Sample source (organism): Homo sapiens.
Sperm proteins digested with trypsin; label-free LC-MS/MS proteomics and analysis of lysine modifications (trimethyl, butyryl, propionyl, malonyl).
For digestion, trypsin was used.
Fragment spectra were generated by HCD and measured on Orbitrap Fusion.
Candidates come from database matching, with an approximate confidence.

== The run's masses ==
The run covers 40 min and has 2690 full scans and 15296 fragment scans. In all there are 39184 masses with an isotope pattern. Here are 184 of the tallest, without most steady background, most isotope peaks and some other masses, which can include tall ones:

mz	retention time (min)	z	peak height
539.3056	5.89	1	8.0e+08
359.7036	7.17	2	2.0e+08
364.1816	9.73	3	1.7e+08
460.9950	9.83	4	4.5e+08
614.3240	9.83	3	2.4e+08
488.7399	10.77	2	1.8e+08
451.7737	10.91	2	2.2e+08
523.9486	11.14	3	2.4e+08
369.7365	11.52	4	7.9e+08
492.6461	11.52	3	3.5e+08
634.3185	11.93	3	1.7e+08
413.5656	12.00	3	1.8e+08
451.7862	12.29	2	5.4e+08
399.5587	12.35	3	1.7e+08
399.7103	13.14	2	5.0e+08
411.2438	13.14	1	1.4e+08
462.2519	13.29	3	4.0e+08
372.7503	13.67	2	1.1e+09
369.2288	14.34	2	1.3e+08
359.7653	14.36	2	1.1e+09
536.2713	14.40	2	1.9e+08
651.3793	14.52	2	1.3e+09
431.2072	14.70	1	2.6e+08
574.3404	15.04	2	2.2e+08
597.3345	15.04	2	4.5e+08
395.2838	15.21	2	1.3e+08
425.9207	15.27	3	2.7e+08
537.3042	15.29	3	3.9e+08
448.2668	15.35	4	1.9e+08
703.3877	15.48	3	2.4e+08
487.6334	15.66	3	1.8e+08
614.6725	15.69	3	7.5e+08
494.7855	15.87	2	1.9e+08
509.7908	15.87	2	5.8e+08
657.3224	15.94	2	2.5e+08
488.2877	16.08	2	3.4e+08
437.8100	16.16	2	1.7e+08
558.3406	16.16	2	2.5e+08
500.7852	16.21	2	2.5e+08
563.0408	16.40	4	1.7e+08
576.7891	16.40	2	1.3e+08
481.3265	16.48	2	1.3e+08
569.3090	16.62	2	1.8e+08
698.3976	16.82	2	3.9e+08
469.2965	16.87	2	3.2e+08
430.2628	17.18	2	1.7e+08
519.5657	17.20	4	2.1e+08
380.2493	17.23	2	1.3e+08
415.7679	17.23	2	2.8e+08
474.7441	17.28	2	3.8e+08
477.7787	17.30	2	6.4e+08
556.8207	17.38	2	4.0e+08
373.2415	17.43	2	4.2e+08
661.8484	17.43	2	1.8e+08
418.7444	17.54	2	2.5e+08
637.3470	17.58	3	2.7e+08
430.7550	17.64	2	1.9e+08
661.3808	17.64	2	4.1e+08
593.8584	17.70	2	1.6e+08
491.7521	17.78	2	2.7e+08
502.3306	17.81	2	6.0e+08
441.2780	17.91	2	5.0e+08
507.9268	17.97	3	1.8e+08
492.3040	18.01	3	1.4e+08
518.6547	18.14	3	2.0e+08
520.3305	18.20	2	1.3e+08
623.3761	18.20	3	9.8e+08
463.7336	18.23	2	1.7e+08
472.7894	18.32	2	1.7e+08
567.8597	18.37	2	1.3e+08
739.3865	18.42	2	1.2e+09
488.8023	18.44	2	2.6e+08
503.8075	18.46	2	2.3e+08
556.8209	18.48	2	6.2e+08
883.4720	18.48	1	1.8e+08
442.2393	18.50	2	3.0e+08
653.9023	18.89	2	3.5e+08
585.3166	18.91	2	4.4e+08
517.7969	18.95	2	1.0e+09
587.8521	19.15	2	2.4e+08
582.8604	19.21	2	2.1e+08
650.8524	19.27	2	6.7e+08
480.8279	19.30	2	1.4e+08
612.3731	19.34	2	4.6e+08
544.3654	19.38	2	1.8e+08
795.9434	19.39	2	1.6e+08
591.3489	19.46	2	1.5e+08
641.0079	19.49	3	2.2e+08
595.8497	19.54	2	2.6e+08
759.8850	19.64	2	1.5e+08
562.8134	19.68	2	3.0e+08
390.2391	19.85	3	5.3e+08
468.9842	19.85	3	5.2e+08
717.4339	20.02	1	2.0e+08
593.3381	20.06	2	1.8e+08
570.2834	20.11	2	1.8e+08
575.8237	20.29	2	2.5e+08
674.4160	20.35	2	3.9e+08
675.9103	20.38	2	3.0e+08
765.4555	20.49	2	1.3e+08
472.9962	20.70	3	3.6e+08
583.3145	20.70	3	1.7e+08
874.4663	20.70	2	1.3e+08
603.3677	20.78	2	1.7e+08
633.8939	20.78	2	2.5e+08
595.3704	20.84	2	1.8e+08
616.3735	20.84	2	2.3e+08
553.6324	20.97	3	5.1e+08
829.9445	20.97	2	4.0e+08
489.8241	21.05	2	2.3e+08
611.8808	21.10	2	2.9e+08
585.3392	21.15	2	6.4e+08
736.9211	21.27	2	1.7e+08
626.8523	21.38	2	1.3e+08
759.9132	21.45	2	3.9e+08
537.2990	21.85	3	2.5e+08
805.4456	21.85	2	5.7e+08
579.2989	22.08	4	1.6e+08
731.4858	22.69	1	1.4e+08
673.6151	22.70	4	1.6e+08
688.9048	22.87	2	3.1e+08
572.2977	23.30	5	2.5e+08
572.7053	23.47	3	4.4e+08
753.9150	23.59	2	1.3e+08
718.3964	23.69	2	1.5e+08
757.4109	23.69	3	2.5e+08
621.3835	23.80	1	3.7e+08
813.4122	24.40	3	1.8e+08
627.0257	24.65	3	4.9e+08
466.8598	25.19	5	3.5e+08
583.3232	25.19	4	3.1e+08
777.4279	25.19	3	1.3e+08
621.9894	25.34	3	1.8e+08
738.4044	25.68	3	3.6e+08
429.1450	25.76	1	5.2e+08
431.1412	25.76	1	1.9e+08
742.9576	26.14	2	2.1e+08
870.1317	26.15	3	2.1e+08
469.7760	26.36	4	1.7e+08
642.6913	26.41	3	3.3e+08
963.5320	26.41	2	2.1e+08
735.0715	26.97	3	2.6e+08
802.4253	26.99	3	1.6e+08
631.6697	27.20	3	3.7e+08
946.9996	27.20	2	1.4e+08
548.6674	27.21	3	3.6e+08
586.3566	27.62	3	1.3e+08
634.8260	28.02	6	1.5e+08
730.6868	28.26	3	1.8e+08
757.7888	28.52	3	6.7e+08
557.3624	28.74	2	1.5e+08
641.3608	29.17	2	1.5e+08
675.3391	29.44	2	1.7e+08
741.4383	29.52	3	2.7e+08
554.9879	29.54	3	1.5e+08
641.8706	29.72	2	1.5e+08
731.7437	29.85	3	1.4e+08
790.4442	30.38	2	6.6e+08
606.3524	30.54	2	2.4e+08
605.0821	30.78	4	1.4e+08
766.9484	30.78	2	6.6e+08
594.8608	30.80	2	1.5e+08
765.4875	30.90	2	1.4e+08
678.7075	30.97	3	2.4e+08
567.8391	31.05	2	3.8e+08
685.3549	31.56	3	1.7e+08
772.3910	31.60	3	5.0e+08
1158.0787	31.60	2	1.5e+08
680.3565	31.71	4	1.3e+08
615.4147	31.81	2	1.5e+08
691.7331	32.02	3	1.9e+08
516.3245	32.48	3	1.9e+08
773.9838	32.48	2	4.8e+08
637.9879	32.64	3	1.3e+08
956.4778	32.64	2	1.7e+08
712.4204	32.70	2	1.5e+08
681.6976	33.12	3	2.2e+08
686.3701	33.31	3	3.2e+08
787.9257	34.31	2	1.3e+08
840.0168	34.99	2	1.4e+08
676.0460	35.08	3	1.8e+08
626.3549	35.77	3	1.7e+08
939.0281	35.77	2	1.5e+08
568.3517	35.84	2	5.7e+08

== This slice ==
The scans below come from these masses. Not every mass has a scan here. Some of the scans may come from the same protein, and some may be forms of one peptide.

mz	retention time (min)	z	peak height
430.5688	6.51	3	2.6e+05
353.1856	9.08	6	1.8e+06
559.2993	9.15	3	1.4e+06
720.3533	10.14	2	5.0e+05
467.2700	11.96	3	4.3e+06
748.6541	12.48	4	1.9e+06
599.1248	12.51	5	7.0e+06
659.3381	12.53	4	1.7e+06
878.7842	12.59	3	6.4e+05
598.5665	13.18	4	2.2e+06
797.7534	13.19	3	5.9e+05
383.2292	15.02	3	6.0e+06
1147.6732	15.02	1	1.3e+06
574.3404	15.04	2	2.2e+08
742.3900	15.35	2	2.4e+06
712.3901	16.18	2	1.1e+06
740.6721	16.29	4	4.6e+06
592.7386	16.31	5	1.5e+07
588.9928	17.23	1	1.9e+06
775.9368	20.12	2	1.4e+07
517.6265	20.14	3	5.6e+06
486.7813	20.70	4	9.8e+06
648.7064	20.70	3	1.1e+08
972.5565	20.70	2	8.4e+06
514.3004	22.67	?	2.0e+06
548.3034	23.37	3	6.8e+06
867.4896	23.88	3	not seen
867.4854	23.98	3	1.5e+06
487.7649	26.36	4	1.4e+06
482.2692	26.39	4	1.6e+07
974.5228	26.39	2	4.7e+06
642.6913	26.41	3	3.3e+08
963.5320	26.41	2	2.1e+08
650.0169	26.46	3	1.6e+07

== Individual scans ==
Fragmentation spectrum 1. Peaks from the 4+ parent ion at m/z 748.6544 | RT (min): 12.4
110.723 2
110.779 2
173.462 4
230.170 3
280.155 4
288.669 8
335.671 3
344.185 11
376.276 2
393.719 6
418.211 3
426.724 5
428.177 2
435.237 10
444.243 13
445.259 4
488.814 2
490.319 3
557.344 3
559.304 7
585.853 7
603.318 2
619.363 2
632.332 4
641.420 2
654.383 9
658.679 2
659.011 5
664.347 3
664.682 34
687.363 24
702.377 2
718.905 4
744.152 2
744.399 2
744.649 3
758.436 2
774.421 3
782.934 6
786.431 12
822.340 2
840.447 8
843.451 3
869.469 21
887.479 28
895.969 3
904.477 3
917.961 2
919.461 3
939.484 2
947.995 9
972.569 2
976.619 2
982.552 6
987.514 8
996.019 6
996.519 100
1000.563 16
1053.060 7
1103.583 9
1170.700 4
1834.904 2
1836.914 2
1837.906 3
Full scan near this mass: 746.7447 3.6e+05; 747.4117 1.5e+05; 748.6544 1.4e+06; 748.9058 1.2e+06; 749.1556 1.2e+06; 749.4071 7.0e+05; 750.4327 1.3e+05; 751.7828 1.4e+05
Hits:
* [TMT6plex]-SQNQVTIPSQDQEHGHK[TMT6plex]ENK[TMT6plex] - very strong, 99%
Source protein: Semenogelin-2 (SEMG2, Q02383)
What each peak is: y1 = 376.276, y2 = 490.319, y3 = 619.363, y4 = 976.619, y4²⁺ = 488.814, y5²⁺ = 557.344, y6 = 1170.700, y6²⁺ = 585.853, y7²⁺ = 654.383, y8²⁺ = 718.905, y9²⁺ = 782.934, y10²⁺ = 840.447, y11²⁺ = 904.477, y11³⁺ = 603.318, y12²⁺ = 947.995, y12³⁺ = 632.332, y13²⁺ = 996.519, y13³⁺ = 664.682, y14²⁺ = 1053.060, y14³⁺ = 702.377, y15²⁺ = 1103.583, b2 = 445.259, b3 = 559.304, b4 = 687.363, b5 = 786.431, b6 = 887.479, b7 = 1000.563, y9-NH3²⁺ = 774.421, y11-NH3²⁺ = 895.969, y12-NH3²⁺ = 939.484, y13-H2O²⁺ = 987.514, b6-H2O = 869.469, b7-H2O = 982.552, a5 = 758.436, a7 = 972.569, parent-H2O⁴⁺ = 744.152, parent-NH3⁴⁺ = 744.399, int(PSQD) = 428.177, tag ion = 230.170, parent-NH3⁴⁺ isotope = 744.649

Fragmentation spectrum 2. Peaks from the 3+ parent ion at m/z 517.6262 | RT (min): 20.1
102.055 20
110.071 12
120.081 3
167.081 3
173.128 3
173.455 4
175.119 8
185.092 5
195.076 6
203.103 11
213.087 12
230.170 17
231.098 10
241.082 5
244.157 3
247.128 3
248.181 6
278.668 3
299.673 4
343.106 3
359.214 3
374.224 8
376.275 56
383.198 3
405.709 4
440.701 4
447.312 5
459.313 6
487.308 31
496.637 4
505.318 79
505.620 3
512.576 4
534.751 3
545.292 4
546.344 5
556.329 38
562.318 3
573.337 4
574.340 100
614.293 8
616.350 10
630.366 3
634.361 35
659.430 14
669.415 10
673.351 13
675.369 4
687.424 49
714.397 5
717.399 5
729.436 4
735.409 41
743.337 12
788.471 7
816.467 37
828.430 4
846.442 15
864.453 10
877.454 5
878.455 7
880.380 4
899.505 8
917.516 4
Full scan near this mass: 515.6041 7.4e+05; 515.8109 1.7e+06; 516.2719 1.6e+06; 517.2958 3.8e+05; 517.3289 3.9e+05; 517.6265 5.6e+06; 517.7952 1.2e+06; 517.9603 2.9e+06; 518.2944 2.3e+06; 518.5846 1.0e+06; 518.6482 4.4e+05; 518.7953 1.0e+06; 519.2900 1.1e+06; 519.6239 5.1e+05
Hits:
* [TMT6plex]-GSISIQ[Deamidated]TEEK[TMT6plex] - very strong, 99%
Source protein: Semenogelin-2 (SEMG2, Q02383)
What each peak is: y1 = 376.275, y2 = 505.318, y3 = 634.361, y4 = 735.409, y5 = 864.453, b2 = 374.224, b3 = 487.308, b4 = 574.340, b5 = 687.424, b6 = 816.467, b7 = 917.516, y2-H2O²⁺ = 244.157, y3-H2O = 616.350, y4-H2O = 717.399, y5-H2O = 846.442, b4-H2O = 556.329, b5-H2O = 669.415, b7-H2O = 899.505, a3 = 459.313, a4 = 546.344, a5 = 659.430, a6 = 788.471, int(Q[Deamidated]T-CO) = 203.103, int(Q[Deamidated]T-H2O) = 213.087, int(Q[Deamidated]T) = 231.098, imm. E = 102.055, tag ion = 230.170

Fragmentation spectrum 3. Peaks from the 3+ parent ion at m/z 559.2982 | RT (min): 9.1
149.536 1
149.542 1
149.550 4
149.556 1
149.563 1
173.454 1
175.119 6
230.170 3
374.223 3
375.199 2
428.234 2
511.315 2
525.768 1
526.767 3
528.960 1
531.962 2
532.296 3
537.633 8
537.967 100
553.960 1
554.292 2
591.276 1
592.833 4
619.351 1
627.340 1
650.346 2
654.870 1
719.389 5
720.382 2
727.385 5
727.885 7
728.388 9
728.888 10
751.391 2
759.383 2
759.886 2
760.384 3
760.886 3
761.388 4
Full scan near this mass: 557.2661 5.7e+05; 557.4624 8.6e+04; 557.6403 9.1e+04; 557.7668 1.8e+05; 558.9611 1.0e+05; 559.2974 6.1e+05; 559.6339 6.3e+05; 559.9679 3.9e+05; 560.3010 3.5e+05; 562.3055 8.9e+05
Hits:
* [TMT6plex]-M[Oxidation]DK[TMT6plex]VHSEAER - strong, 90%
Source protein: Outer dynein arm-docking complex subunit 1 (ODAD1, Q96M63)
What each peak is: y1 = 175.119, y3 = 375.199, y5 = 591.276, y8²⁺ = 592.833, y9²⁺ = 650.346, b9²⁺ = 751.391, b2-CH4SO = 428.234, parent-CH4SO³⁺ = 537.967, tag ion = 230.170

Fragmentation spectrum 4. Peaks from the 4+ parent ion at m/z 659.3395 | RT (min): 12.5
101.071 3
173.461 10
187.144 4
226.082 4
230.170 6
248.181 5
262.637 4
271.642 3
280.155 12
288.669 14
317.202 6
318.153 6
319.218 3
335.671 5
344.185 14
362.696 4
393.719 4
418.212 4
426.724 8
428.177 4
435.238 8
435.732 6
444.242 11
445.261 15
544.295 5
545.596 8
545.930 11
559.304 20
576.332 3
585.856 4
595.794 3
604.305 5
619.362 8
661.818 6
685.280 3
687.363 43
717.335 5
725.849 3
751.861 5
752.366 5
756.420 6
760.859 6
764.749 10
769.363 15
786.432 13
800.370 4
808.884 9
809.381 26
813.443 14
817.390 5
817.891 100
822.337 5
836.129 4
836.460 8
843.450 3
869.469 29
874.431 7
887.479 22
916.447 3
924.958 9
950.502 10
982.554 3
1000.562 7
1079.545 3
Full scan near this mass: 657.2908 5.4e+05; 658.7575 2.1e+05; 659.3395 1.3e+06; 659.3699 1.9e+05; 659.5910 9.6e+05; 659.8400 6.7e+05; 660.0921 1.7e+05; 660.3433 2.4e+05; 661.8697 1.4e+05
Compared with scan 1, this peptide measures about 357.26 Da lighter. The peaks in common include scan 1's b2, b3, b4, b5, b6 and b7. Shifted by that mass, divided by the ion's charge: that scan's y4 to 619.362 (y3 here), y6 to 813.443 (y5 here), y9²⁺ to 604.305 (y8²⁺ here), y10²⁺ to 661.818 (y9²⁺ here), y11²⁺ to 725.849 (y10²⁺ here).
Hits:
* [TMT6plex]-SQNQVTIPSQDQEHGHK[TMT6plex]EN - very strong, 99%
Source protein: Semenogelin-2 (SEMG2, Q02383)
What each peak is: y3 = 619.362, y4 = 756.420, y5 = 813.443, y6 = 950.502, y7 = 1079.545, y8²⁺ = 604.305, y9²⁺ = 661.818, y10²⁺ = 725.849, y11²⁺ = 769.363, y12²⁺ = 817.891, y12³⁺ = 545.596, y13²⁺ = 874.431, y14²⁺ = 924.958, b1 = 317.202, b2 = 445.261, b3 = 559.304, b4 = 687.363, b5 = 786.432, b6 = 887.479, b7 = 1000.562, y8-NH3²⁺ = 595.794, y10-NH3²⁺ = 717.335, y12-H2O²⁺ = 808.884, y12-NH3²⁺ = 809.381, y14-NH3²⁺ = 916.447, b6-H2O = 869.469, b7-H2O = 982.554, int(PSQD) = 428.177, int(PSQDQE) = 685.280, imm. Q = 101.071, tag ion = 230.170, y12³⁺ isotope = 545.930

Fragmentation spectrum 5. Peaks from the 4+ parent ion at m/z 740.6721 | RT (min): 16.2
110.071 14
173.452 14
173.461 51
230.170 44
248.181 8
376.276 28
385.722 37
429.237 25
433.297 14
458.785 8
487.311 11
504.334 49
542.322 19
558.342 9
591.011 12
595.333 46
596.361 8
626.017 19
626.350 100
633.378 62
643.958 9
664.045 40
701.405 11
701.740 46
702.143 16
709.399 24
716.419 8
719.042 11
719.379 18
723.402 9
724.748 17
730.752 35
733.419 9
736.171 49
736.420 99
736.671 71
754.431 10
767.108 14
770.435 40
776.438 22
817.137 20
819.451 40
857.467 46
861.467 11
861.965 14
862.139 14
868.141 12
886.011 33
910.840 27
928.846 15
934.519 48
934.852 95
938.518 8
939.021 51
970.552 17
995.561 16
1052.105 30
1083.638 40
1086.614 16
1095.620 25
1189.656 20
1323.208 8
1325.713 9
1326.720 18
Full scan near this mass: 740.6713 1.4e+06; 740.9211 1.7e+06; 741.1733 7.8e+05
Hits:
* [TMT6plex]-GK[TMT6plex]SGQSADSK[TMT6plex]QDLLSHEQK[TMT6plex] - very strong, 99%
Source protein: Semenogelin-2 (SEMG2, Q02383)
What each peak is: y1 = 376.276, y2 = 504.334, y3 = 633.378, y4 = 770.435, y4²⁺ = 385.722, y5 = 857.467, y5²⁺ = 429.237, y6 = 970.552, y7 = 1083.638, y7²⁺ = 542.322, y9 = 1326.720, y11²⁺ = 886.011, y11³⁺ = 591.011, b5²⁺ = 458.785, b8 = 1189.656, b8²⁺ = 595.333, b12²⁺ = 939.021, b12³⁺ = 626.350, b13²⁺ = 995.561, b13³⁺ = 664.045, b14²⁺ = 1052.105, b14³⁺ = 701.740, b15²⁺ = 1095.620, b15³⁺ = 730.752, b16³⁺ = 776.438, b17³⁺ = 819.451, b18³⁺ = 862.139, y2-NH3 = 487.311, y12-H2O²⁺ = 934.519, b15-H2O²⁺ = 1086.614, parent-H2O⁴⁺ = 736.171, parent-NH3⁴⁺ = 736.420, imm. H = 110.071, tag ion = 230.170, parent-NH3⁴⁺ isotope = 736.671

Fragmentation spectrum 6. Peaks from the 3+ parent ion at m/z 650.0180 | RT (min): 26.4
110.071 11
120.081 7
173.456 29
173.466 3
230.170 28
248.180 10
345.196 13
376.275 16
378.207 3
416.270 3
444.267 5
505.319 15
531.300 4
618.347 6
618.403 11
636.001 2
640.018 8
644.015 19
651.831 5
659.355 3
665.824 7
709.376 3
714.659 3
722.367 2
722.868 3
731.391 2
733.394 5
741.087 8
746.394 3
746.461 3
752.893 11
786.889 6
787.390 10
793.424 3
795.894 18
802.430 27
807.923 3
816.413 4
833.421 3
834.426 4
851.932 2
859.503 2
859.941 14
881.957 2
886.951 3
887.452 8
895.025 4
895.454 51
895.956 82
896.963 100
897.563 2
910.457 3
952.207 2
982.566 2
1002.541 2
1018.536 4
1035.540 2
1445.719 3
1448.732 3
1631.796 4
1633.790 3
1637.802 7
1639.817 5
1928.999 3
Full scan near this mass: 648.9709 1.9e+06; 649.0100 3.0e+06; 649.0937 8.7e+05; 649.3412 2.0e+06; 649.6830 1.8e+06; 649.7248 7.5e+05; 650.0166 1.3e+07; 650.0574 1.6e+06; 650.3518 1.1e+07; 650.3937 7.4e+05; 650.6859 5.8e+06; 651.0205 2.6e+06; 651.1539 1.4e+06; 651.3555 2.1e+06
Hits: unidentified

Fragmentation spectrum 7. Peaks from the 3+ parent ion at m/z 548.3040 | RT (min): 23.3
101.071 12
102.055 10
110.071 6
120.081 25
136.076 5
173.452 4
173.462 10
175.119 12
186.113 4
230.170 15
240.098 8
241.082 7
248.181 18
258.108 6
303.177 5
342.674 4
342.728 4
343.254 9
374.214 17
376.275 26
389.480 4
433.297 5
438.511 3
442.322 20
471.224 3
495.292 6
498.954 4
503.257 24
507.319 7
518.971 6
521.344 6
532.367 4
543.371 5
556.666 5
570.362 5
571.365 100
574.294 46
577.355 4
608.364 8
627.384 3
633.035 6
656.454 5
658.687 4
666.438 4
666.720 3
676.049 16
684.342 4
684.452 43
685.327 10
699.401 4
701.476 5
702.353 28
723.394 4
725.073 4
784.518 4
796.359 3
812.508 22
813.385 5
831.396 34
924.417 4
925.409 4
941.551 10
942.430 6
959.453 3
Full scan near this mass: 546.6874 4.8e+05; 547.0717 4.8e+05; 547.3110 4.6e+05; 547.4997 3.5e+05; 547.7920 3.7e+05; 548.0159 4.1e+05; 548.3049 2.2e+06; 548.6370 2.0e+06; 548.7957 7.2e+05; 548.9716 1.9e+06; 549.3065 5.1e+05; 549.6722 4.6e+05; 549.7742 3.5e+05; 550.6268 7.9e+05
Hits:
* [TMT6plex]-LVELQEQAEAQR - very strong, 99%
Source protein: Outer dynein arm-docking complex subunit 1 (ODAD1, Q96M63)
What each peak is: y1 = 175.119, y2 = 303.177, y3 = 374.214, y4 = 503.257, y5 = 574.294, y6 = 702.353, y7 = 831.396, y8 = 959.453, b1 = 343.254, b2 = 442.322, b3 = 571.365, b4 = 684.452, b5 = 812.508, b6 = 941.551, y6-H2O = 684.342, y6-NH3 = 685.327, y6-H2O²⁺ = 342.674, y7-H2O = 813.385, y8-NH3 = 942.430, y8-H2O²⁺ = 471.224, b4-H2O = 666.438, a3 = 543.371, a4 = 656.454, a5 = 784.518, int(QE-H2O) = 240.098, int(QE) = 258.108, imm. Q = 101.071, imm. E = 102.055, tag ion = 230.170

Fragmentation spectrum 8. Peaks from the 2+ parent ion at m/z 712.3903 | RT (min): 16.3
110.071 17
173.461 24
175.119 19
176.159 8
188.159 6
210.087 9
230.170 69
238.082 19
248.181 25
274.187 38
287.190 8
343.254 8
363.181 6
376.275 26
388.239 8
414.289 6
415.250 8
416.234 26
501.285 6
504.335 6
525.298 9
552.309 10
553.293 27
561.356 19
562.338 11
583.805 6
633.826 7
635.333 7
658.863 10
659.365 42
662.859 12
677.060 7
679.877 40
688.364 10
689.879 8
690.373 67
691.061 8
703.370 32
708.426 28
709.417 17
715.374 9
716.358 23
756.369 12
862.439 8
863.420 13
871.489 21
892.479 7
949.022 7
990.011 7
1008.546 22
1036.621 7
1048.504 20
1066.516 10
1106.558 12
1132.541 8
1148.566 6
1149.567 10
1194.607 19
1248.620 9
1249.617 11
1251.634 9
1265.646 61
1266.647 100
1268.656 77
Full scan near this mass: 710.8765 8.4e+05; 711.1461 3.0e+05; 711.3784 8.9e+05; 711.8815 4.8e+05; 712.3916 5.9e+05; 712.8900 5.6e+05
Hits:
* [TMT6plex]-GQ[Deamidated]HYFGQK[TMT6plex] - very strong, 99%
Source protein: Semenogelin-2 (SEMG2, Q02383)
What each peak is: y1 = 376.275, y2 = 504.335, y3 = 561.356, y4 = 708.426, y5 = 871.489, y6 = 1008.546, b1 = 287.190, b2 = 416.234, b3 = 553.293, b4 = 716.358, b5 = 863.420, b7 = 1048.504, a2 = 388.239, a3 = 525.298, a4 = 688.364, imm. H = 110.071, tag ion = 230.170

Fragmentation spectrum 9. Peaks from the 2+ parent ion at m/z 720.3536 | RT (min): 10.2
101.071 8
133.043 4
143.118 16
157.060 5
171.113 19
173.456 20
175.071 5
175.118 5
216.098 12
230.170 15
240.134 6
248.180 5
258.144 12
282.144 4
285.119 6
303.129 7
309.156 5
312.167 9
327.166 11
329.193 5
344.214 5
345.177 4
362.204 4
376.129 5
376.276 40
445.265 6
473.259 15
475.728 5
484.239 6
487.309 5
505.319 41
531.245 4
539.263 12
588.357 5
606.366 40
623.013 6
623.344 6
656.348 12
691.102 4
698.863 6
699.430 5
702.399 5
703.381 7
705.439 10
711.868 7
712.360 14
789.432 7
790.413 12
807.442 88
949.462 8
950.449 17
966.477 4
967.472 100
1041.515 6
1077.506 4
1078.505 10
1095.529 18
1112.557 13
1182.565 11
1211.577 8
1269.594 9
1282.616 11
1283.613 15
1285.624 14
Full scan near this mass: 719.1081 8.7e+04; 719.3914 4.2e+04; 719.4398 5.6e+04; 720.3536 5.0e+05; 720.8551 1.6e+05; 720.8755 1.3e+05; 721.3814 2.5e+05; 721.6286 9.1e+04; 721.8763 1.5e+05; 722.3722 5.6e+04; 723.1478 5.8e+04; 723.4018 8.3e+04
Hits:
* GLSSQC[Carbamidomethyl]SNTEK[TMT6plex] - very strong, 99%
Source protein: Semenogelin-2 (SEMG2, Q02383)
What each peak is: y1 = 376.276, y2 = 505.319, y3 = 606.366, y5 = 807.442, y6 = 967.472, y6²⁺ = 484.239, y7 = 1095.529, y8 = 1182.565, y9 = 1269.594, b2 = 171.113, b3 = 258.144, b4 = 345.177, y2-H2O = 487.309, y3-H2O = 588.357, y4-H2O = 702.399, y4-NH3 = 703.381, y5-H2O = 789.432, y5-NH3 = 790.413, y6-H2O = 949.462, y6-NH3 = 950.449, y6-NH3²⁺ = 475.728, y7-NH3 = 1078.505, y7-H2O²⁺ = 539.263, b3-H2O = 240.134, b4-H2O = 327.166, a2 = 143.118, int(SS-H2O) = 157.060, int(SS) = 175.071, int(SQ) = 216.098, int(SSQ-H2O) = 285.119, int(SSQ) = 303.129, int(SQC[Carbamidomethyl]) = 376.129, imm. Q = 101.071, imm. C(cam) = 133.043, tag ion = 230.170

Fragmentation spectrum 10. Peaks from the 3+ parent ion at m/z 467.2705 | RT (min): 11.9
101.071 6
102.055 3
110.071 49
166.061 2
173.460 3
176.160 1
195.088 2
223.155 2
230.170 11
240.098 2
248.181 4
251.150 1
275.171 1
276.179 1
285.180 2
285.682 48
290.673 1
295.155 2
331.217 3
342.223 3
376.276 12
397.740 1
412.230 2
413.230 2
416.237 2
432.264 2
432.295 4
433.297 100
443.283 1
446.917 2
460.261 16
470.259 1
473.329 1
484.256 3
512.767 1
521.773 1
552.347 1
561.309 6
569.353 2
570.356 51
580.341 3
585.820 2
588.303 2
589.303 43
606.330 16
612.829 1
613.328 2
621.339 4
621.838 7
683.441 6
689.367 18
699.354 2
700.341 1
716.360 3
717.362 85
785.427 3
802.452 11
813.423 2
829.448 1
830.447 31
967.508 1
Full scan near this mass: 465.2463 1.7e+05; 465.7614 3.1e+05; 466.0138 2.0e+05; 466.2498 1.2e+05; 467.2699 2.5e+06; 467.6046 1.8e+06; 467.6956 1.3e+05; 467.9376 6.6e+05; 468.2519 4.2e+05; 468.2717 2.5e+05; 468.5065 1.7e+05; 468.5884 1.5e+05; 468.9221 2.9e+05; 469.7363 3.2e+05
Hits:
* [TMT6plex]-TEEQIHGK[TMT6plex] - very strong, 99%
Source protein: Semenogelin-2 (SEMG2, Q02383)
What each peak is: y1 = 376.276, y2 = 433.297, y3 = 570.356, y3²⁺ = 285.682, y4 = 683.441, y4²⁺ = 342.223, b1 = 331.217, b2 = 460.261, b3 = 589.303, b4 = 717.362, b5 = 830.447, b6 = 967.508, b6²⁺ = 484.256, b7²⁺ = 512.767, y3-H2O = 552.347, y5-NH3²⁺ = 397.740, b4-H2O = 699.354, b4-NH3 = 700.341, b5-NH3 = 813.423, a2 = 432.264, a3 = 561.309, a4 = 689.367, a5 = 802.452, int(HG) = 195.088, int(IH-CO) = 223.155, int(IH) = 251.150, imm. Q = 101.071, imm. E = 102.055, imm. H = 110.071, tag ion = 230.170

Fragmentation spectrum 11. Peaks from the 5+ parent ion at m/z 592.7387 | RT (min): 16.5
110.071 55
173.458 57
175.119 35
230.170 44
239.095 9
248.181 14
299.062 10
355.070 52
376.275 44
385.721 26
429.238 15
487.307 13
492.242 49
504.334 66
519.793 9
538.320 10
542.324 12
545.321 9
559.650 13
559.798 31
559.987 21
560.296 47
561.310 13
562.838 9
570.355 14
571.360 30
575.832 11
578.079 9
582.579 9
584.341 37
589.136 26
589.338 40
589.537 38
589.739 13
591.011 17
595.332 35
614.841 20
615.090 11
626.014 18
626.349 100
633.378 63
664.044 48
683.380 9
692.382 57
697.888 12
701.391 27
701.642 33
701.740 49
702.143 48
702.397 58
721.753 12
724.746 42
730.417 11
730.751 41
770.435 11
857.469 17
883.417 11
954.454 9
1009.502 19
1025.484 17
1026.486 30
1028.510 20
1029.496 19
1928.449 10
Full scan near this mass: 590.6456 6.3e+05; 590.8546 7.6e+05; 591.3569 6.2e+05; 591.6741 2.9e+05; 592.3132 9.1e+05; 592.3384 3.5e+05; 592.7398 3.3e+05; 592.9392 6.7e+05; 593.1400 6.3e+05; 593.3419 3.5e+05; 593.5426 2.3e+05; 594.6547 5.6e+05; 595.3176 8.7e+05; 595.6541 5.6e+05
Same neutral mass as scan 5, at another charge and at about the same time. Recurring here: scan 5's y2, y3, y4, y4²⁺, y5, y5²⁺, y7²⁺ and y11³⁺.
Hits:
* [TMT6plex]-GK[TMT6plex]SGQSADSK[TMT6plex]QDLLSHEQK[TMT6plex] - very strong, 99%
Source protein: Semenogelin-2 (SEMG2, Q02383)
What each peak is: y1 = 376.275, y2 = 504.334, y3 = 633.378, y4 = 770.435, y4²⁺ = 385.721, y5 = 857.469, y5²⁺ = 429.238, y7²⁺ = 542.324, y11³⁺ = 591.011, b8²⁺ = 595.332, b10³⁺ = 545.321, b12³⁺ = 626.349, b13³⁺ = 664.044, b14³⁺ = 701.740, b15³⁺ = 730.751, y2-NH3 = 487.307, parent-H2O⁵⁺ = 589.136, parent-NH3⁵⁺ = 589.338, imm. H = 110.071, tag ion = 230.170, parent-NH3⁵⁺ isotope = 589.537, parent-NH3⁵⁺ 2nd isotope = 589.739
Probably mixed in: [TMT6plex]-AYLDSTER/2 at m/z 592.31, with y1 = 175.119, y4 = 492.242, b4 = 692.382, y7 = 883.417, b7 = 1009.502

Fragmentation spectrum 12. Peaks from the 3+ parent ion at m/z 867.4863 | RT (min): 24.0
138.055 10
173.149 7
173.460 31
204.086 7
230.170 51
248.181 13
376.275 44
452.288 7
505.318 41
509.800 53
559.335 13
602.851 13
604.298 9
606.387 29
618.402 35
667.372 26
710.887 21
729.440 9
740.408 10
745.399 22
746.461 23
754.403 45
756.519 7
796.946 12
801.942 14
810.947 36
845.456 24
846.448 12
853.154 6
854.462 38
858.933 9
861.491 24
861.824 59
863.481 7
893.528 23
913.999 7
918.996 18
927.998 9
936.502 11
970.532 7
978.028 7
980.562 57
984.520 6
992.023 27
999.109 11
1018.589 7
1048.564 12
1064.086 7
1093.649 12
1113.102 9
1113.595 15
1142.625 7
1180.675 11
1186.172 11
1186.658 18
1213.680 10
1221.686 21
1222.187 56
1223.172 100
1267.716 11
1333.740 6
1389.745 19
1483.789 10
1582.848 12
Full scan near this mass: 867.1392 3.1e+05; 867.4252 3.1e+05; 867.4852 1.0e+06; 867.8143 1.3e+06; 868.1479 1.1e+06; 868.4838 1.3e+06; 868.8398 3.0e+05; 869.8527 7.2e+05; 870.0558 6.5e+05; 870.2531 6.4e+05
Hits:
* [TMT6plex]-STQK[TMT6plex]DVSQ[Deamidated]SSISFQIEK[TMT6plex] - very strong, 99%
Source protein: Semenogelin-2 (SEMG2, Q02383)
What each peak is: y1 = 376.275, y2 = 505.318, y3 = 618.402, y4 = 746.461, y5 = 893.528, y6 = 980.562, y7 = 1093.649, y8 = 1180.675, y9 = 1267.716, y11 = 1483.789, y12 = 1582.848, y16²⁺ = 1142.625, b4²⁺ = 452.288, b5 = 1018.589, b5²⁺ = 509.800, b6²⁺ = 559.335, b7²⁺ = 602.851, b8 = 1333.740, b8²⁺ = 667.372, b9²⁺ = 710.887, b10²⁺ = 754.403, b11²⁺ = 810.947, b12²⁺ = 854.462, b13²⁺ = 927.998, b14²⁺ = 992.023, b15²⁺ = 1048.564, y4-NH3 = 729.440, b10-H2O²⁺ = 745.399, b11-H2O²⁺ = 801.942, b12-H2O²⁺ = 845.456, b13-H2O²⁺ = 918.996, tag ion = 230.170

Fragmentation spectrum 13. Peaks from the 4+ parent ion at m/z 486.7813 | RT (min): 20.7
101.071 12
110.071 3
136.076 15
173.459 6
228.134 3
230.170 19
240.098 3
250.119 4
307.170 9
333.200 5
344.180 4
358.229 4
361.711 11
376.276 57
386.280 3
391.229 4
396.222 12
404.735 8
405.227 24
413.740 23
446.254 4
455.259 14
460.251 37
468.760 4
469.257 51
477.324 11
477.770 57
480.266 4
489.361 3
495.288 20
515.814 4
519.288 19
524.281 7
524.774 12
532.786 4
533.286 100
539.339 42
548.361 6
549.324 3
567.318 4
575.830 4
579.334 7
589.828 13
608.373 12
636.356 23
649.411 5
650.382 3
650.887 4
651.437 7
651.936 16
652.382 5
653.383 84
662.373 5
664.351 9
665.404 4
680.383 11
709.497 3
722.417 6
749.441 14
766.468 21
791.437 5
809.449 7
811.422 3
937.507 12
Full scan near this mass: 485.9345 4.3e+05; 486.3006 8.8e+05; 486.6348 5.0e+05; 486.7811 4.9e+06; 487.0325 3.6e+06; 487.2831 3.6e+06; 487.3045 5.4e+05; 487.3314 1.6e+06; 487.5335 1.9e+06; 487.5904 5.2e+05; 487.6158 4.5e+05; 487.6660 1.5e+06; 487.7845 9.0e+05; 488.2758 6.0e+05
Hits:
* [TMT6plex]-QHLGGSQQLLNYK[TMT6plex] - very strong, 99%
Source protein: Semenogelin-2 (SEMG2, Q02383)
What each peak is: y1 = 376.276, y2 = 539.339, y3 = 653.383, y4 = 766.468, b1 = 358.229, b2 = 495.288, b3 = 608.373, b4²⁺ = 333.200, b5 = 722.417, b5²⁺ = 361.711, b6 = 809.449, b6²⁺ = 405.227, b7 = 937.507, b7²⁺ = 469.257, b8²⁺ = 533.286, b9²⁺ = 589.828, y3-NH3 = 636.356, y4-NH3 = 749.441, b6-H2O = 791.437, b6-H2O²⁺ = 396.222, b7-H2O²⁺ = 460.251, b8-H2O²⁺ = 524.281, b8-NH3²⁺ = 524.774, int(LN) = 228.134, imm. Q = 101.071, imm. H = 110.071, imm. Y = 136.076, tag ion = 230.170

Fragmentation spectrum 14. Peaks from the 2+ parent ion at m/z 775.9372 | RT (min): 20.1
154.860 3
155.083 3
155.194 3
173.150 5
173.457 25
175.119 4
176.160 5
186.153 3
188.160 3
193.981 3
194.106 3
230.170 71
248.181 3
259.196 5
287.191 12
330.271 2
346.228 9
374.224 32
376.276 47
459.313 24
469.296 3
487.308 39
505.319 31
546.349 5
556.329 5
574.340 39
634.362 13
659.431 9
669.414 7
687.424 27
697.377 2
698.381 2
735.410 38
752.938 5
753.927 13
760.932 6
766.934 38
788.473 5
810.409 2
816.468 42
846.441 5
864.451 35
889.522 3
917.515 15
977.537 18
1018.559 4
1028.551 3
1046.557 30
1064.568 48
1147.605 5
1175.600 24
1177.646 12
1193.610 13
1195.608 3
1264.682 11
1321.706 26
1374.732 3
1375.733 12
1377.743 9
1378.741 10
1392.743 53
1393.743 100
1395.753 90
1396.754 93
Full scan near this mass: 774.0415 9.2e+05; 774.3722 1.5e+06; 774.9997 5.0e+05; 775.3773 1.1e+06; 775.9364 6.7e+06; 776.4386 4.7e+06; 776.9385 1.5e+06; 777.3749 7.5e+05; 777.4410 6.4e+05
Same neutral mass as scan 2, in a different charge state and at about the same time. Shared peaks include that scan's b5, b6, b7, y1, y2, y3, y4 and y5.
Hits:
* [TMT6plex]-GSISIQ[Deamidated]TEEK[TMT6plex] - very strong, 99%
Source protein: Semenogelin-2 (SEMG2, Q02383)
What each peak is: y1 = 376.276, y2 = 505.319, y3 = 634.362, y4 = 735.410, y5 = 864.451, y6 = 977.537, y7 = 1064.568, y8 = 1177.646, y9 = 1264.682, b1 = 287.191, b2 = 374.224, b3 = 487.308, b4 = 574.340, b5 = 687.424, b6 = 816.468, b7 = 917.515, b8 = 1046.557, b9 = 1175.600, y5-H2O = 846.441, b3-H2O = 469.296, b4-H2O = 556.329, b5-H2O = 669.414, b8-H2O = 1028.551, a1 = 259.196, a2 = 346.228, a3 = 459.313, a4 = 546.349, a5 = 659.431, a6 = 788.473, a7 = 889.522, a8 = 1018.559, a9 = 1147.605, parent-H2O²⁺ = 766.934, tag ion = 230.170

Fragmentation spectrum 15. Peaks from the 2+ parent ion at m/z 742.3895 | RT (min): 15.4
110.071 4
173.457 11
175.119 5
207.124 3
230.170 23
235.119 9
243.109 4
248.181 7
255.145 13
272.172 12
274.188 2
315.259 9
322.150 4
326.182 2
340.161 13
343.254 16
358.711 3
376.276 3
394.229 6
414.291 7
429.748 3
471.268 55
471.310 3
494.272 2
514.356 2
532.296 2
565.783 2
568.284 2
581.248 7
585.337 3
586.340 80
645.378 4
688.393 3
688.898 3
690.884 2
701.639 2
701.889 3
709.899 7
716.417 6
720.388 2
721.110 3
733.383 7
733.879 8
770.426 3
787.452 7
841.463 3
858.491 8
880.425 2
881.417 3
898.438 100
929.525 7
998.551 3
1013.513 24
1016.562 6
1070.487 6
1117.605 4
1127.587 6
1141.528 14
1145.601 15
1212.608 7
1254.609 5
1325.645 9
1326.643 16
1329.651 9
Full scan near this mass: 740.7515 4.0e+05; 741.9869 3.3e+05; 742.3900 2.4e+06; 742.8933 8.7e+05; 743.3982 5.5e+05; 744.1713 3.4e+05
Hits:
* [TMT6plex]-LAGDPSAGDGAAPR - very strong, 99%
Source protein: Chronophin (PDXP, Q96GD0)
What each peak is: y1 = 175.119, y2 = 272.172, y5 = 471.268, y10 = 898.438, y12 = 1070.487, y13 = 1141.528, b1 = 343.254, b2 = 414.291, b3 = 471.310, b4 = 586.340, b6 = 770.426, b7 = 841.463, b9 = 1013.513, b12 = 1212.608, y2-NH3 = 255.145, y3-NH3 = 326.182, y6-H2O = 568.284, y10-H2O = 880.425, y10-NH3 = 881.417, a1 = 315.259, parent-H2O²⁺ = 733.383, parent-NH3²⁺ = 733.879, tag ion = 230.170

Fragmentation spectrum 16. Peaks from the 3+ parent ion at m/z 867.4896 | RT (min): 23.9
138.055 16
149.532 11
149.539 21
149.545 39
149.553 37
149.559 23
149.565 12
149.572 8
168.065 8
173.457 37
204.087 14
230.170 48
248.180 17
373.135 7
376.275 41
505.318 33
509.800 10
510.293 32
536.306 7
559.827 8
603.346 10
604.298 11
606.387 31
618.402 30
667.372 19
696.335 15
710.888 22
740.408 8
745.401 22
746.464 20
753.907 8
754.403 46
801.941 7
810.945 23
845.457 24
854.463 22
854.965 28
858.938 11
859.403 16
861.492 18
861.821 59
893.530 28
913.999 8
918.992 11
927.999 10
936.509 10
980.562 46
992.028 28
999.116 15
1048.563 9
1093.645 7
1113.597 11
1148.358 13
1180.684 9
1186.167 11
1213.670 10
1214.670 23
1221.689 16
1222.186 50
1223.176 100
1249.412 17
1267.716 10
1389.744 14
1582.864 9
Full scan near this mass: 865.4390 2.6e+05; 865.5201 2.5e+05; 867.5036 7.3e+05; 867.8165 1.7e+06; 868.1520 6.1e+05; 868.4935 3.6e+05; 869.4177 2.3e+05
The same precursor as scan 12 and at about the same time. A modification may sit on another residue here, which would move the fragments between the two sites. Recurring here: scan 12's y2, y3, y4, y5, y6, y7, y8 and y9.
Hits:
* [TMT6plex]-STQ[Deamidated]K[TMT6plex]DVSQSSISFQIEK[TMT6plex] - strong, 85%
* other - very weak, 15%
Source protein: Semenogelin-2 (SEMG2, Q02383)
What each peak is: y1 = 376.275, y2 = 505.318, y3 = 618.402, y4 = 746.464, y5 = 893.530, y6 = 980.562, y7 = 1093.645, y8 = 1180.684, y9 = 1267.716, b5²⁺ = 510.293, b6²⁺ = 559.827, b7²⁺ = 603.346, b8²⁺ = 667.372, b9²⁺ = 710.888, b10²⁺ = 754.403, b11²⁺ = 810.945, b12²⁺ = 854.463, b13²⁺ = 927.999, b14²⁺ = 992.028, b15²⁺ = 1048.563, b10-H2O²⁺ = 745.401, b11-H2O²⁺ = 801.941, b12-H2O²⁺ = 845.457, b13-H2O²⁺ = 918.992, tag ion = 230.170, b12²⁺ isotope = 854.965

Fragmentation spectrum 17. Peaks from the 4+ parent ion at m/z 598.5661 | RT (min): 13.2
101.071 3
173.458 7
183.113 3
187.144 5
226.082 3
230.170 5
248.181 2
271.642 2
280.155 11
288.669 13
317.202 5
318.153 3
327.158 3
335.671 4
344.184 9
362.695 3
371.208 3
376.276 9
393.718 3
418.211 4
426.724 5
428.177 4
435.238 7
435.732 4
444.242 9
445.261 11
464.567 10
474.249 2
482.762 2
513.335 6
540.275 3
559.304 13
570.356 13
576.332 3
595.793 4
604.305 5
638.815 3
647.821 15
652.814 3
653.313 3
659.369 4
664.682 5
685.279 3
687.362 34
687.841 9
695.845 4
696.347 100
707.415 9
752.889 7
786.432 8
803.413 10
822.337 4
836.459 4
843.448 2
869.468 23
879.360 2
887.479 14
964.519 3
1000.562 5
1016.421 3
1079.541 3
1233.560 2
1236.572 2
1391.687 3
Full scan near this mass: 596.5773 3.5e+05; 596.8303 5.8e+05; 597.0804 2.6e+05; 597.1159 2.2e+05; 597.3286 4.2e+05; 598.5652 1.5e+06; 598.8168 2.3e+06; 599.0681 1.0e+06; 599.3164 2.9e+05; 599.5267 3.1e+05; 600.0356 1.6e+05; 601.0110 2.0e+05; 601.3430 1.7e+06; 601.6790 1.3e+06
Relative to scan 4, the neutral mass is about 243.09 Da lighter. Recurring here: that scan's b1, b2, b3, b4, b5, b6 and b7. Shifted by that mass: scan 4's y3 to 376.276 (y1 here), y4 to 513.335 (y2 here), y5 to 570.356 (y3 here), y6 to 707.415 (y4 here), y7 to 836.459 (y5 here).
Hits:
* [TMT6plex]-SQNQVTIPSQDQEHGHK[TMT6plex] - very strong, 99%
Source protein: Semenogelin-2 (SEMG2, Q02383)
What each peak is: y1 = 376.276, y2 = 513.335, y3 = 570.356, y4 = 707.415, y5 = 836.459, y6 = 964.519, y6²⁺ = 482.762, y7 = 1079.541, y7²⁺ = 540.275, y8²⁺ = 604.305, y9²⁺ = 647.821, y10 = 1391.687, y10²⁺ = 696.347, y10³⁺ = 464.567, y11²⁺ = 752.889, y12²⁺ = 803.413, b1 = 317.202, b2 = 445.261, b3 = 559.304, b4 = 687.362, b5 = 786.432, b6 = 887.479, b7 = 1000.562, y6-NH3²⁺ = 474.249, y8-NH3²⁺ = 595.793, y9-H2O²⁺ = 638.815, y10-NH3²⁺ = 687.841, b6-H2O = 869.468, a4 = 659.369, int(PSQD) = 428.177, int(PSQDQE) = 685.279, imm. Q = 101.071, tag ion = 230.170

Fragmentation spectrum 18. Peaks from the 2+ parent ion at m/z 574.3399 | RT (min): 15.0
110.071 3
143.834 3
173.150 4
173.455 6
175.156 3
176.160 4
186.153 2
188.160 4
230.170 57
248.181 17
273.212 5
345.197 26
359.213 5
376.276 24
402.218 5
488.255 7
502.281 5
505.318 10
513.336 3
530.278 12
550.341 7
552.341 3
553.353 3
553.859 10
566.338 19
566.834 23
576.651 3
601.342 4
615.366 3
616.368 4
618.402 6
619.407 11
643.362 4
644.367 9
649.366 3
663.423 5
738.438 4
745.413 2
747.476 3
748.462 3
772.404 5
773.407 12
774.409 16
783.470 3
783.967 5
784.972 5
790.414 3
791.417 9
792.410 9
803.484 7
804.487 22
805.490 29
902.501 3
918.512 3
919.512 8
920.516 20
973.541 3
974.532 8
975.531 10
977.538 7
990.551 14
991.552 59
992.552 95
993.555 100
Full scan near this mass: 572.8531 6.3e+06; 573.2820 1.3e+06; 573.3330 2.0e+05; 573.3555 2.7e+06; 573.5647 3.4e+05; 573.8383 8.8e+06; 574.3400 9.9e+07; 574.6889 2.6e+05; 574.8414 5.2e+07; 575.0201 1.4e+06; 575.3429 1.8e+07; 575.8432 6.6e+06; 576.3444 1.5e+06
Hits:
* [TMT6plex]-DAGGIEK[TMT6plex] - strong, 90%
Source protein: Catenin delta-2 (CTNND2, Q9UQB3)
What each peak is: y1 = 376.276, y2 = 505.318, y3 = 618.402, y6 = 803.484, b1 = 345.197, b4 = 530.278, b5 = 643.362, b6 = 772.404, a4 = 502.281, a5 = 615.366, tag ion = 230.170

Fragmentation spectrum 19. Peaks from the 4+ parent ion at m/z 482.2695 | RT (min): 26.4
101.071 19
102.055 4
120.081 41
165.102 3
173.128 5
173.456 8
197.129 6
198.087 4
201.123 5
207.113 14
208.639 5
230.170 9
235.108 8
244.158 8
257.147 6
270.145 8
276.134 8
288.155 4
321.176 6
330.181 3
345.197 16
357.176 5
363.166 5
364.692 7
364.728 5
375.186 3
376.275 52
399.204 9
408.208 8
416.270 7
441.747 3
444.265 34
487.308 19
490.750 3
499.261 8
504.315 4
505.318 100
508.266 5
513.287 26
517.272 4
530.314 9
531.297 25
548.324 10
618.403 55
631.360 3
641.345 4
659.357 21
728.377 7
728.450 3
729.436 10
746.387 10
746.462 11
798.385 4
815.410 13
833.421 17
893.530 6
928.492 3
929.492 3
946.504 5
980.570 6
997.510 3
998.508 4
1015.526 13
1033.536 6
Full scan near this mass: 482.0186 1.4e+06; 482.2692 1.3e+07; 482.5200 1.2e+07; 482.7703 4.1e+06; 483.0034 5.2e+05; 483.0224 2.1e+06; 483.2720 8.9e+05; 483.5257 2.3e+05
Against scan 12, this peptide measures about 674.39 Da lighter. The peaks in common include that scan's y1, y2, y3, y4, y5 and y6. Moved by the same mass: scan 12's b8 to 659.357 (b4 here).
Hits:
* [TMT6plex]-DVSQSSISFQIEK[TMT6plex] - very strong, 99%
Source protein: Semenogelin-2 (SEMG2, Q02383)
What each peak is: y1 = 376.275, y2 = 505.318, y3 = 618.403, y4 = 746.462, y5 = 893.530, y6 = 980.570, b1 = 345.197, b2 = 444.265, b3 = 531.297, b4 = 659.357, b5 = 746.387, b6 = 833.421, b7 = 946.504, b8 = 1033.536, y2-H2O = 487.308, y2-H2O²⁺ = 244.158, y4-H2O = 728.450, y4-NH3 = 729.436, y4-H2O²⁺ = 364.728, b3-H2O = 513.287, b4-H2O = 641.345, b5-H2O = 728.377, b6-H2O = 815.410, b7-H2O = 928.492, b8-H2O = 1015.526, a2 = 416.270, a4 = 631.360, int(SI-CO) = 173.128, int(SI) = 201.123, int(SF-CO) = 207.113, int(SF) = 235.108, int(SSI-H2O) = 270.145, int(FQ) = 276.134, int(SSI) = 288.155, int(SFQ) = 363.166, int(SSIS) = 375.186, imm. Q = 101.071, imm. E = 102.055, imm. F = 120.081, tag ion = 230.170, b7-H2O isotope = 929.492

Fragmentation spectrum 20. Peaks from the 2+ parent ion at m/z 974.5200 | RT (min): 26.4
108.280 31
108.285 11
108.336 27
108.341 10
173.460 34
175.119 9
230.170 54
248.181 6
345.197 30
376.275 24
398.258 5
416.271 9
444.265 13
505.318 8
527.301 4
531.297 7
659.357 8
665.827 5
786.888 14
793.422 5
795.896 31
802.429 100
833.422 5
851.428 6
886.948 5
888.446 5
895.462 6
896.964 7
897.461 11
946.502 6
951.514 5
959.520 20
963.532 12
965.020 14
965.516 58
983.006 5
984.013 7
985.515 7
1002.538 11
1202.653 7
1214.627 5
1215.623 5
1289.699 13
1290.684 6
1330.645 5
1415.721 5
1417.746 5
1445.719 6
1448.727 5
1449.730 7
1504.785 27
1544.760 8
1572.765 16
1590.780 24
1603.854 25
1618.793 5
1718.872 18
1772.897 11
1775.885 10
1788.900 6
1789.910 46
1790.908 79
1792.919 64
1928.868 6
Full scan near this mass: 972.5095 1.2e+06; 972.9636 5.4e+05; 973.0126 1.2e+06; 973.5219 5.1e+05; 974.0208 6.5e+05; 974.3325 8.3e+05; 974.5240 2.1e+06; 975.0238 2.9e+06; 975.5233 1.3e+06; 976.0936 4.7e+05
Relative to scan 19, this peptide measures about 21.98 Da heavier. The peaks in common include that scan's b1, b2, b3, b4, b6, b7 and y1. Shifted by that mass: that scan's y2 to 527.301, y6 to 1002.538.
Hits:
* [TMT6plex]-DVSQSSISFQIEK[TMT6plex] with a sodium ion in place of a proton (+21.982 Da); the site is not settled - strong, 90%
Source protein: Semenogelin-2 (SEMG2, Q02383)
What each peak is: y1 = 376.275, y2 = 527.301, y6 = 1002.538, y8 = 1202.653, y9 = 1289.699, y10 = 1417.746, y11 = 1504.785, y12 = 1603.854, y12²⁺ = 802.429, b1 = 345.197, b2 = 444.265, b3 = 531.297, b4 = 659.357, b6 = 833.422, b7 = 946.502, b12 = 1572.765, y6-NH3 = 985.515, y12-H2O²⁺ = 793.422, a2 = 416.271, parent-H2O²⁺ = 965.516, tag ion = 230.170

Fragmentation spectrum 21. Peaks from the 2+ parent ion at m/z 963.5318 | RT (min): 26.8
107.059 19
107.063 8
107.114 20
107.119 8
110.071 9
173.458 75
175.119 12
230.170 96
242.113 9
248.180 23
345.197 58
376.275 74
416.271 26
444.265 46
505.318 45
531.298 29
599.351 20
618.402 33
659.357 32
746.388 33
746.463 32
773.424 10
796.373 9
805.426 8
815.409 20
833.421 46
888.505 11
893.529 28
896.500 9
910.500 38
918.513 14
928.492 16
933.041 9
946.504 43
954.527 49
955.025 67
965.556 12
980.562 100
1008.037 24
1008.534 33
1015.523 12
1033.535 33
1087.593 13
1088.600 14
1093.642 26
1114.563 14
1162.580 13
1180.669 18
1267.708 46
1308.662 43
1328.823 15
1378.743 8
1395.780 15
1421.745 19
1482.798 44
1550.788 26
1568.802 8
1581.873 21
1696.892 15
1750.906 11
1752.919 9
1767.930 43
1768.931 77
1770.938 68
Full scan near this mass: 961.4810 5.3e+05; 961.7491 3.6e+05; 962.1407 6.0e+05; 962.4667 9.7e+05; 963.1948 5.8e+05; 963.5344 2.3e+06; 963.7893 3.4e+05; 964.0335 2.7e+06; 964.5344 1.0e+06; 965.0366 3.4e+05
The same neutral mass as scan 19, at another charge and at about the same time. The peaks in common include scan 19's b7, b8, y1, y2, y3, y4, y5 and y6.
Hits:
* [TMT6plex]-DVSQSSISFQIEK[TMT6plex] - very strong, 99%
Source protein: Semenogelin-2 (SEMG2, Q02383)
What each peak is: y1 = 376.275, y2 = 505.318, y3 = 618.402, y4 = 746.463, y5 = 893.529, y6 = 980.562, y7 = 1093.642, y8 = 1180.669, y9 = 1267.708, y11 = 1482.798, y12 = 1581.873, b1 = 345.197, b2 = 444.265, b3 = 531.298, b4 = 659.357, b5 = 746.388, b6 = 833.421, b7 = 946.504, b8 = 1033.535, b10 = 1308.662, b11 = 1421.745, b12 = 1550.788, y10-NH3 = 1378.743, b6-H2O = 815.409, b7-H2O = 928.492, b8-H2O = 1015.523, a2 = 416.271, a6 = 805.426, a7 = 918.513, parent-H2O²⁺ = 954.527, parent-NH3²⁺ = 955.025, tag ion = 230.170

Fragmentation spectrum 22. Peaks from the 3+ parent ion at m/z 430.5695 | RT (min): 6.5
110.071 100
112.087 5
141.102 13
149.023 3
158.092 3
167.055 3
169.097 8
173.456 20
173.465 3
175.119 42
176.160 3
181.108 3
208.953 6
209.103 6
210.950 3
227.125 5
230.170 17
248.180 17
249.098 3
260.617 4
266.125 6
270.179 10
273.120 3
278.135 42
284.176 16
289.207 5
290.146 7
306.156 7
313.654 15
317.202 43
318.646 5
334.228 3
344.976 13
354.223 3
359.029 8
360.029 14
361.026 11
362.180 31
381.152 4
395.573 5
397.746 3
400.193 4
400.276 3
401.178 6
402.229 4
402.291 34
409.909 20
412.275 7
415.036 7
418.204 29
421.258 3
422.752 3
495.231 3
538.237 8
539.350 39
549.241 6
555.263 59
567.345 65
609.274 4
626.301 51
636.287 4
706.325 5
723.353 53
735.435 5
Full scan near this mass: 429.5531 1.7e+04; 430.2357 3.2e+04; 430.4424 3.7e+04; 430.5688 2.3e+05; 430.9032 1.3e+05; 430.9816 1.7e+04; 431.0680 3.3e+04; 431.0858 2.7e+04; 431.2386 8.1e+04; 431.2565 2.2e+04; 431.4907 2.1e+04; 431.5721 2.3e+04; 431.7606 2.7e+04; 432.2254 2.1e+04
Hits:
* [TMT6plex]-SLHPAHQDR - very strong, 99%
Source protein: Semenogelin-2 (SEMG2, Q02383)
What each peak is: y1 = 175.119, y2 = 290.146, y3 = 418.204, y4 = 555.263, y4²⁺ = 278.135, y5 = 626.301, y5²⁺ = 313.654, y6 = 723.353, y6²⁺ = 362.180, b1 = 317.202, b3 = 567.345, b3²⁺ = 284.176, b5 = 735.435, y1-NH3 = 158.092, y2-NH3 = 273.120, y3-H2O = 400.193, y3-NH3 = 401.178, y4-NH3 = 538.237, y5-NH3 = 609.274, y6-NH3 = 706.325, b2-H2O = 412.275, a1 = 289.207, a2 = 402.291, a3 = 539.350, int(PA-CO) = 141.102, int(PA) = 169.097, int(AH-CO) = 181.108, int(AH) = 209.103, int(HQ) = 266.125, int(HPA) = 306.156, int(HQD) = 381.152, int(PAHQD) = 549.241, imm. H = 110.071, imm. R-NH3 = 112.087, tag ion = 230.170

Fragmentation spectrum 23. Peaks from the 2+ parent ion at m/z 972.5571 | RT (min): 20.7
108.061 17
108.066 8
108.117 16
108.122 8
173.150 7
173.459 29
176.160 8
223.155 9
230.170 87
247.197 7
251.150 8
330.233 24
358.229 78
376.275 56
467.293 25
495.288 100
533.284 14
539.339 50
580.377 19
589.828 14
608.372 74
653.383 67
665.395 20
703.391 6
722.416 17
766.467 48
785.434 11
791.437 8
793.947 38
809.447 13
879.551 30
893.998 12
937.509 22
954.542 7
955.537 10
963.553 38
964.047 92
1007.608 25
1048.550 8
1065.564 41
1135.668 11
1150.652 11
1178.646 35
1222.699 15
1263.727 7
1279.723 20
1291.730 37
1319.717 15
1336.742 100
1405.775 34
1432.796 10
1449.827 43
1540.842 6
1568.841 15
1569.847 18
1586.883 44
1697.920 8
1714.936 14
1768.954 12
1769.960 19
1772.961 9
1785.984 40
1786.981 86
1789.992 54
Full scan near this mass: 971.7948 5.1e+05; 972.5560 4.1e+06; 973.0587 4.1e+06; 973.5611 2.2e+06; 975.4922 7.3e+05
The same neutral mass as scan 13, in a different charge state and at about the same time. The peaks in common include scan 13's b6, b7, b8²⁺, b9²⁺, y1, y2, y3 and y4.
Hits:
* [TMT6plex]-QHLGGSQQLLNYK[TMT6plex] - very strong, 99%
Source protein: Semenogelin-2 (SEMG2, Q02383)
What each peak is: y1 = 376.275, y2 = 539.339, y3 = 653.383, y4 = 766.467, y5 = 879.551, y6 = 1007.608, y7 = 1135.668, y8 = 1222.699, y9 = 1279.723, y10 = 1336.742, y11 = 1449.827, y12 = 1586.883, y12²⁺ = 793.947, b1 = 358.229, b2 = 495.288, b3 = 608.372, b4 = 665.395, b5 = 722.416, b6 = 809.447, b7 = 937.509, b8 = 1065.564, b8²⁺ = 533.284, b9 = 1178.646, b9²⁺ = 589.828, b10 = 1291.730, b11 = 1405.775, b11²⁺ = 703.391, b12 = 1568.841, y10-NH3 = 1319.717, y11-NH3 = 1432.796, y12-NH3 = 1569.847, y12-NH3²⁺ = 785.434, b6-H2O = 791.437, a1 = 330.233, a2 = 467.293, a3 = 580.377, a9 = 1150.652, a12 = 1540.842, parent-H2O²⁺ = 963.553, parent-NH3²⁺ = 964.047, int(HL-CO) = 223.155, int(HL) = 251.150, tag ion = 230.170

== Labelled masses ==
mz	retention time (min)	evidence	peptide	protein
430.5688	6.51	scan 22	[TMT6plex]-SLHPAHQDR	SEMG2
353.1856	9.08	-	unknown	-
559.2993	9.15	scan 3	[TMT6plex]-M[Oxidation]DK[TMT6plex]VHSEAER	ODAD1
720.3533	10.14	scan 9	GLSSQC[Carbamidomethyl]SNTEK[TMT6plex]	SEMG2
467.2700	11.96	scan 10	[TMT6plex]-TEEQIHGK[TMT6plex]	SEMG2
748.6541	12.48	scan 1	[TMT6plex]-SQNQVTIPSQDQEHGHK[TMT6plex]ENK[TMT6plex]	SEMG2
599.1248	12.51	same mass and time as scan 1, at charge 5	[TMT6plex]-SQNQVTIPSQDQEHGHK[TMT6plex]ENK[TMT6plex]	SEMG2
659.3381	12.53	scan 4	[TMT6plex]-SQNQVTIPSQDQEHGHK[TMT6plex]EN	SEMG2
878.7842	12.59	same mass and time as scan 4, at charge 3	[TMT6plex]-SQNQVTIPSQDQEHGHK[TMT6plex]EN	SEMG2
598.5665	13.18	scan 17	[TMT6plex]-SQNQVTIPSQDQEHGHK[TMT6plex]	SEMG2
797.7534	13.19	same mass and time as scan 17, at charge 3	[TMT6plex]-SQNQVTIPSQDQEHGHK[TMT6plex]	SEMG2
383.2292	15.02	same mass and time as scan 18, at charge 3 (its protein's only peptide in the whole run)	[TMT6plex]-DAGGIEK[TMT6plex]	CTNND2 (rests on one peptide)
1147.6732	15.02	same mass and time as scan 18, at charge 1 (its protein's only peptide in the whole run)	[TMT6plex]-DAGGIEK[TMT6plex]	CTNND2 (rests on one peptide)
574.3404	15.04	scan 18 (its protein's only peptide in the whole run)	[TMT6plex]-DAGGIEK[TMT6plex]	CTNND2 (rests on one peptide)
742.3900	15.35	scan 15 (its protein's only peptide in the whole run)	[TMT6plex]-LAGDPSAGDGAAPR	PDXP (rests on one peptide)
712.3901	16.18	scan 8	[TMT6plex]-GQ[Deamidated]HYFGQK[TMT6plex]	SEMG2
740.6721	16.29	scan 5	[TMT6plex]-GK[TMT6plex]SGQSADSK[TMT6plex]QDLLSHEQK[TMT6plex]	SEMG2
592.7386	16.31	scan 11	[TMT6plex]-GK[TMT6plex]SGQSADSK[TMT6plex]QDLLSHEQK[TMT6plex]	SEMG2
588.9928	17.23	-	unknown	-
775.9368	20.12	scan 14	[TMT6plex]-GSISIQ[Deamidated]TEEK[TMT6plex]	SEMG2
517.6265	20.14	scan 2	[TMT6plex]-GSISIQ[Deamidated]TEEK[TMT6plex]	SEMG2
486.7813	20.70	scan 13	[TMT6plex]-QHLGGSQQLLNYK[TMT6plex]	SEMG2
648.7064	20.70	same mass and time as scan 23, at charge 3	[TMT6plex]-QHLGGSQQLLNYK[TMT6plex]	SEMG2
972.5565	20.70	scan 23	[TMT6plex]-QHLGGSQQLLNYK[TMT6plex]	SEMG2
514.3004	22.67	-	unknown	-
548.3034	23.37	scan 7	[TMT6plex]-LVELQEQAEAQR	ODAD1
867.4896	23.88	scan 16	[TMT6plex]-STQ[Deamidated]K[TMT6plex]DVSQSSISFQIEK[TMT6plex]	SEMG2
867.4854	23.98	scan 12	[TMT6plex]-STQK[TMT6plex]DVSQ[Deamidated]SSISFQIEK[TMT6plex]	SEMG2
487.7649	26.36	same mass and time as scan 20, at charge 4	[TMT6plex]-DVSQSSISFQIEK[TMT6plex] with a sodium ion in place of a proton (+21.982 Da); the site is not settled	SEMG2
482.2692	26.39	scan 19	[TMT6plex]-DVSQSSISFQIEK[TMT6plex]	SEMG2
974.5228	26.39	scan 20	[TMT6plex]-DVSQSSISFQIEK[TMT6plex] with a sodium ion in place of a proton (+21.982 Da); the site is not settled	SEMG2
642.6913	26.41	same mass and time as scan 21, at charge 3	[TMT6plex]-DVSQSSISFQIEK[TMT6plex]	SEMG2
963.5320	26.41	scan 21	[TMT6plex]-DVSQSSISFQIEK[TMT6plex]	SEMG2
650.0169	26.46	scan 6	unknown	-

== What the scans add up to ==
- Scans 1, 2, 4, 5, 8, 9, 10, 11, 12, 13, 14, 16, 17, 19, 20, 21, 22 and 23: 12 peptides of Semenogelin-2 (SEMG2, Q02383). These scans cover residues 45-52, 98-110, 154-164, 237-245, 312-321, 378-385, 446-465, 484-500 and 525-543 of its 582 residues.
- Scans 3 and 7: 2 peptides of Outer dynein arm-docking complex subunit 1 (ODAD1, Q96M63). These scans cover residues 350-359 and 490-501 of its 670 residues.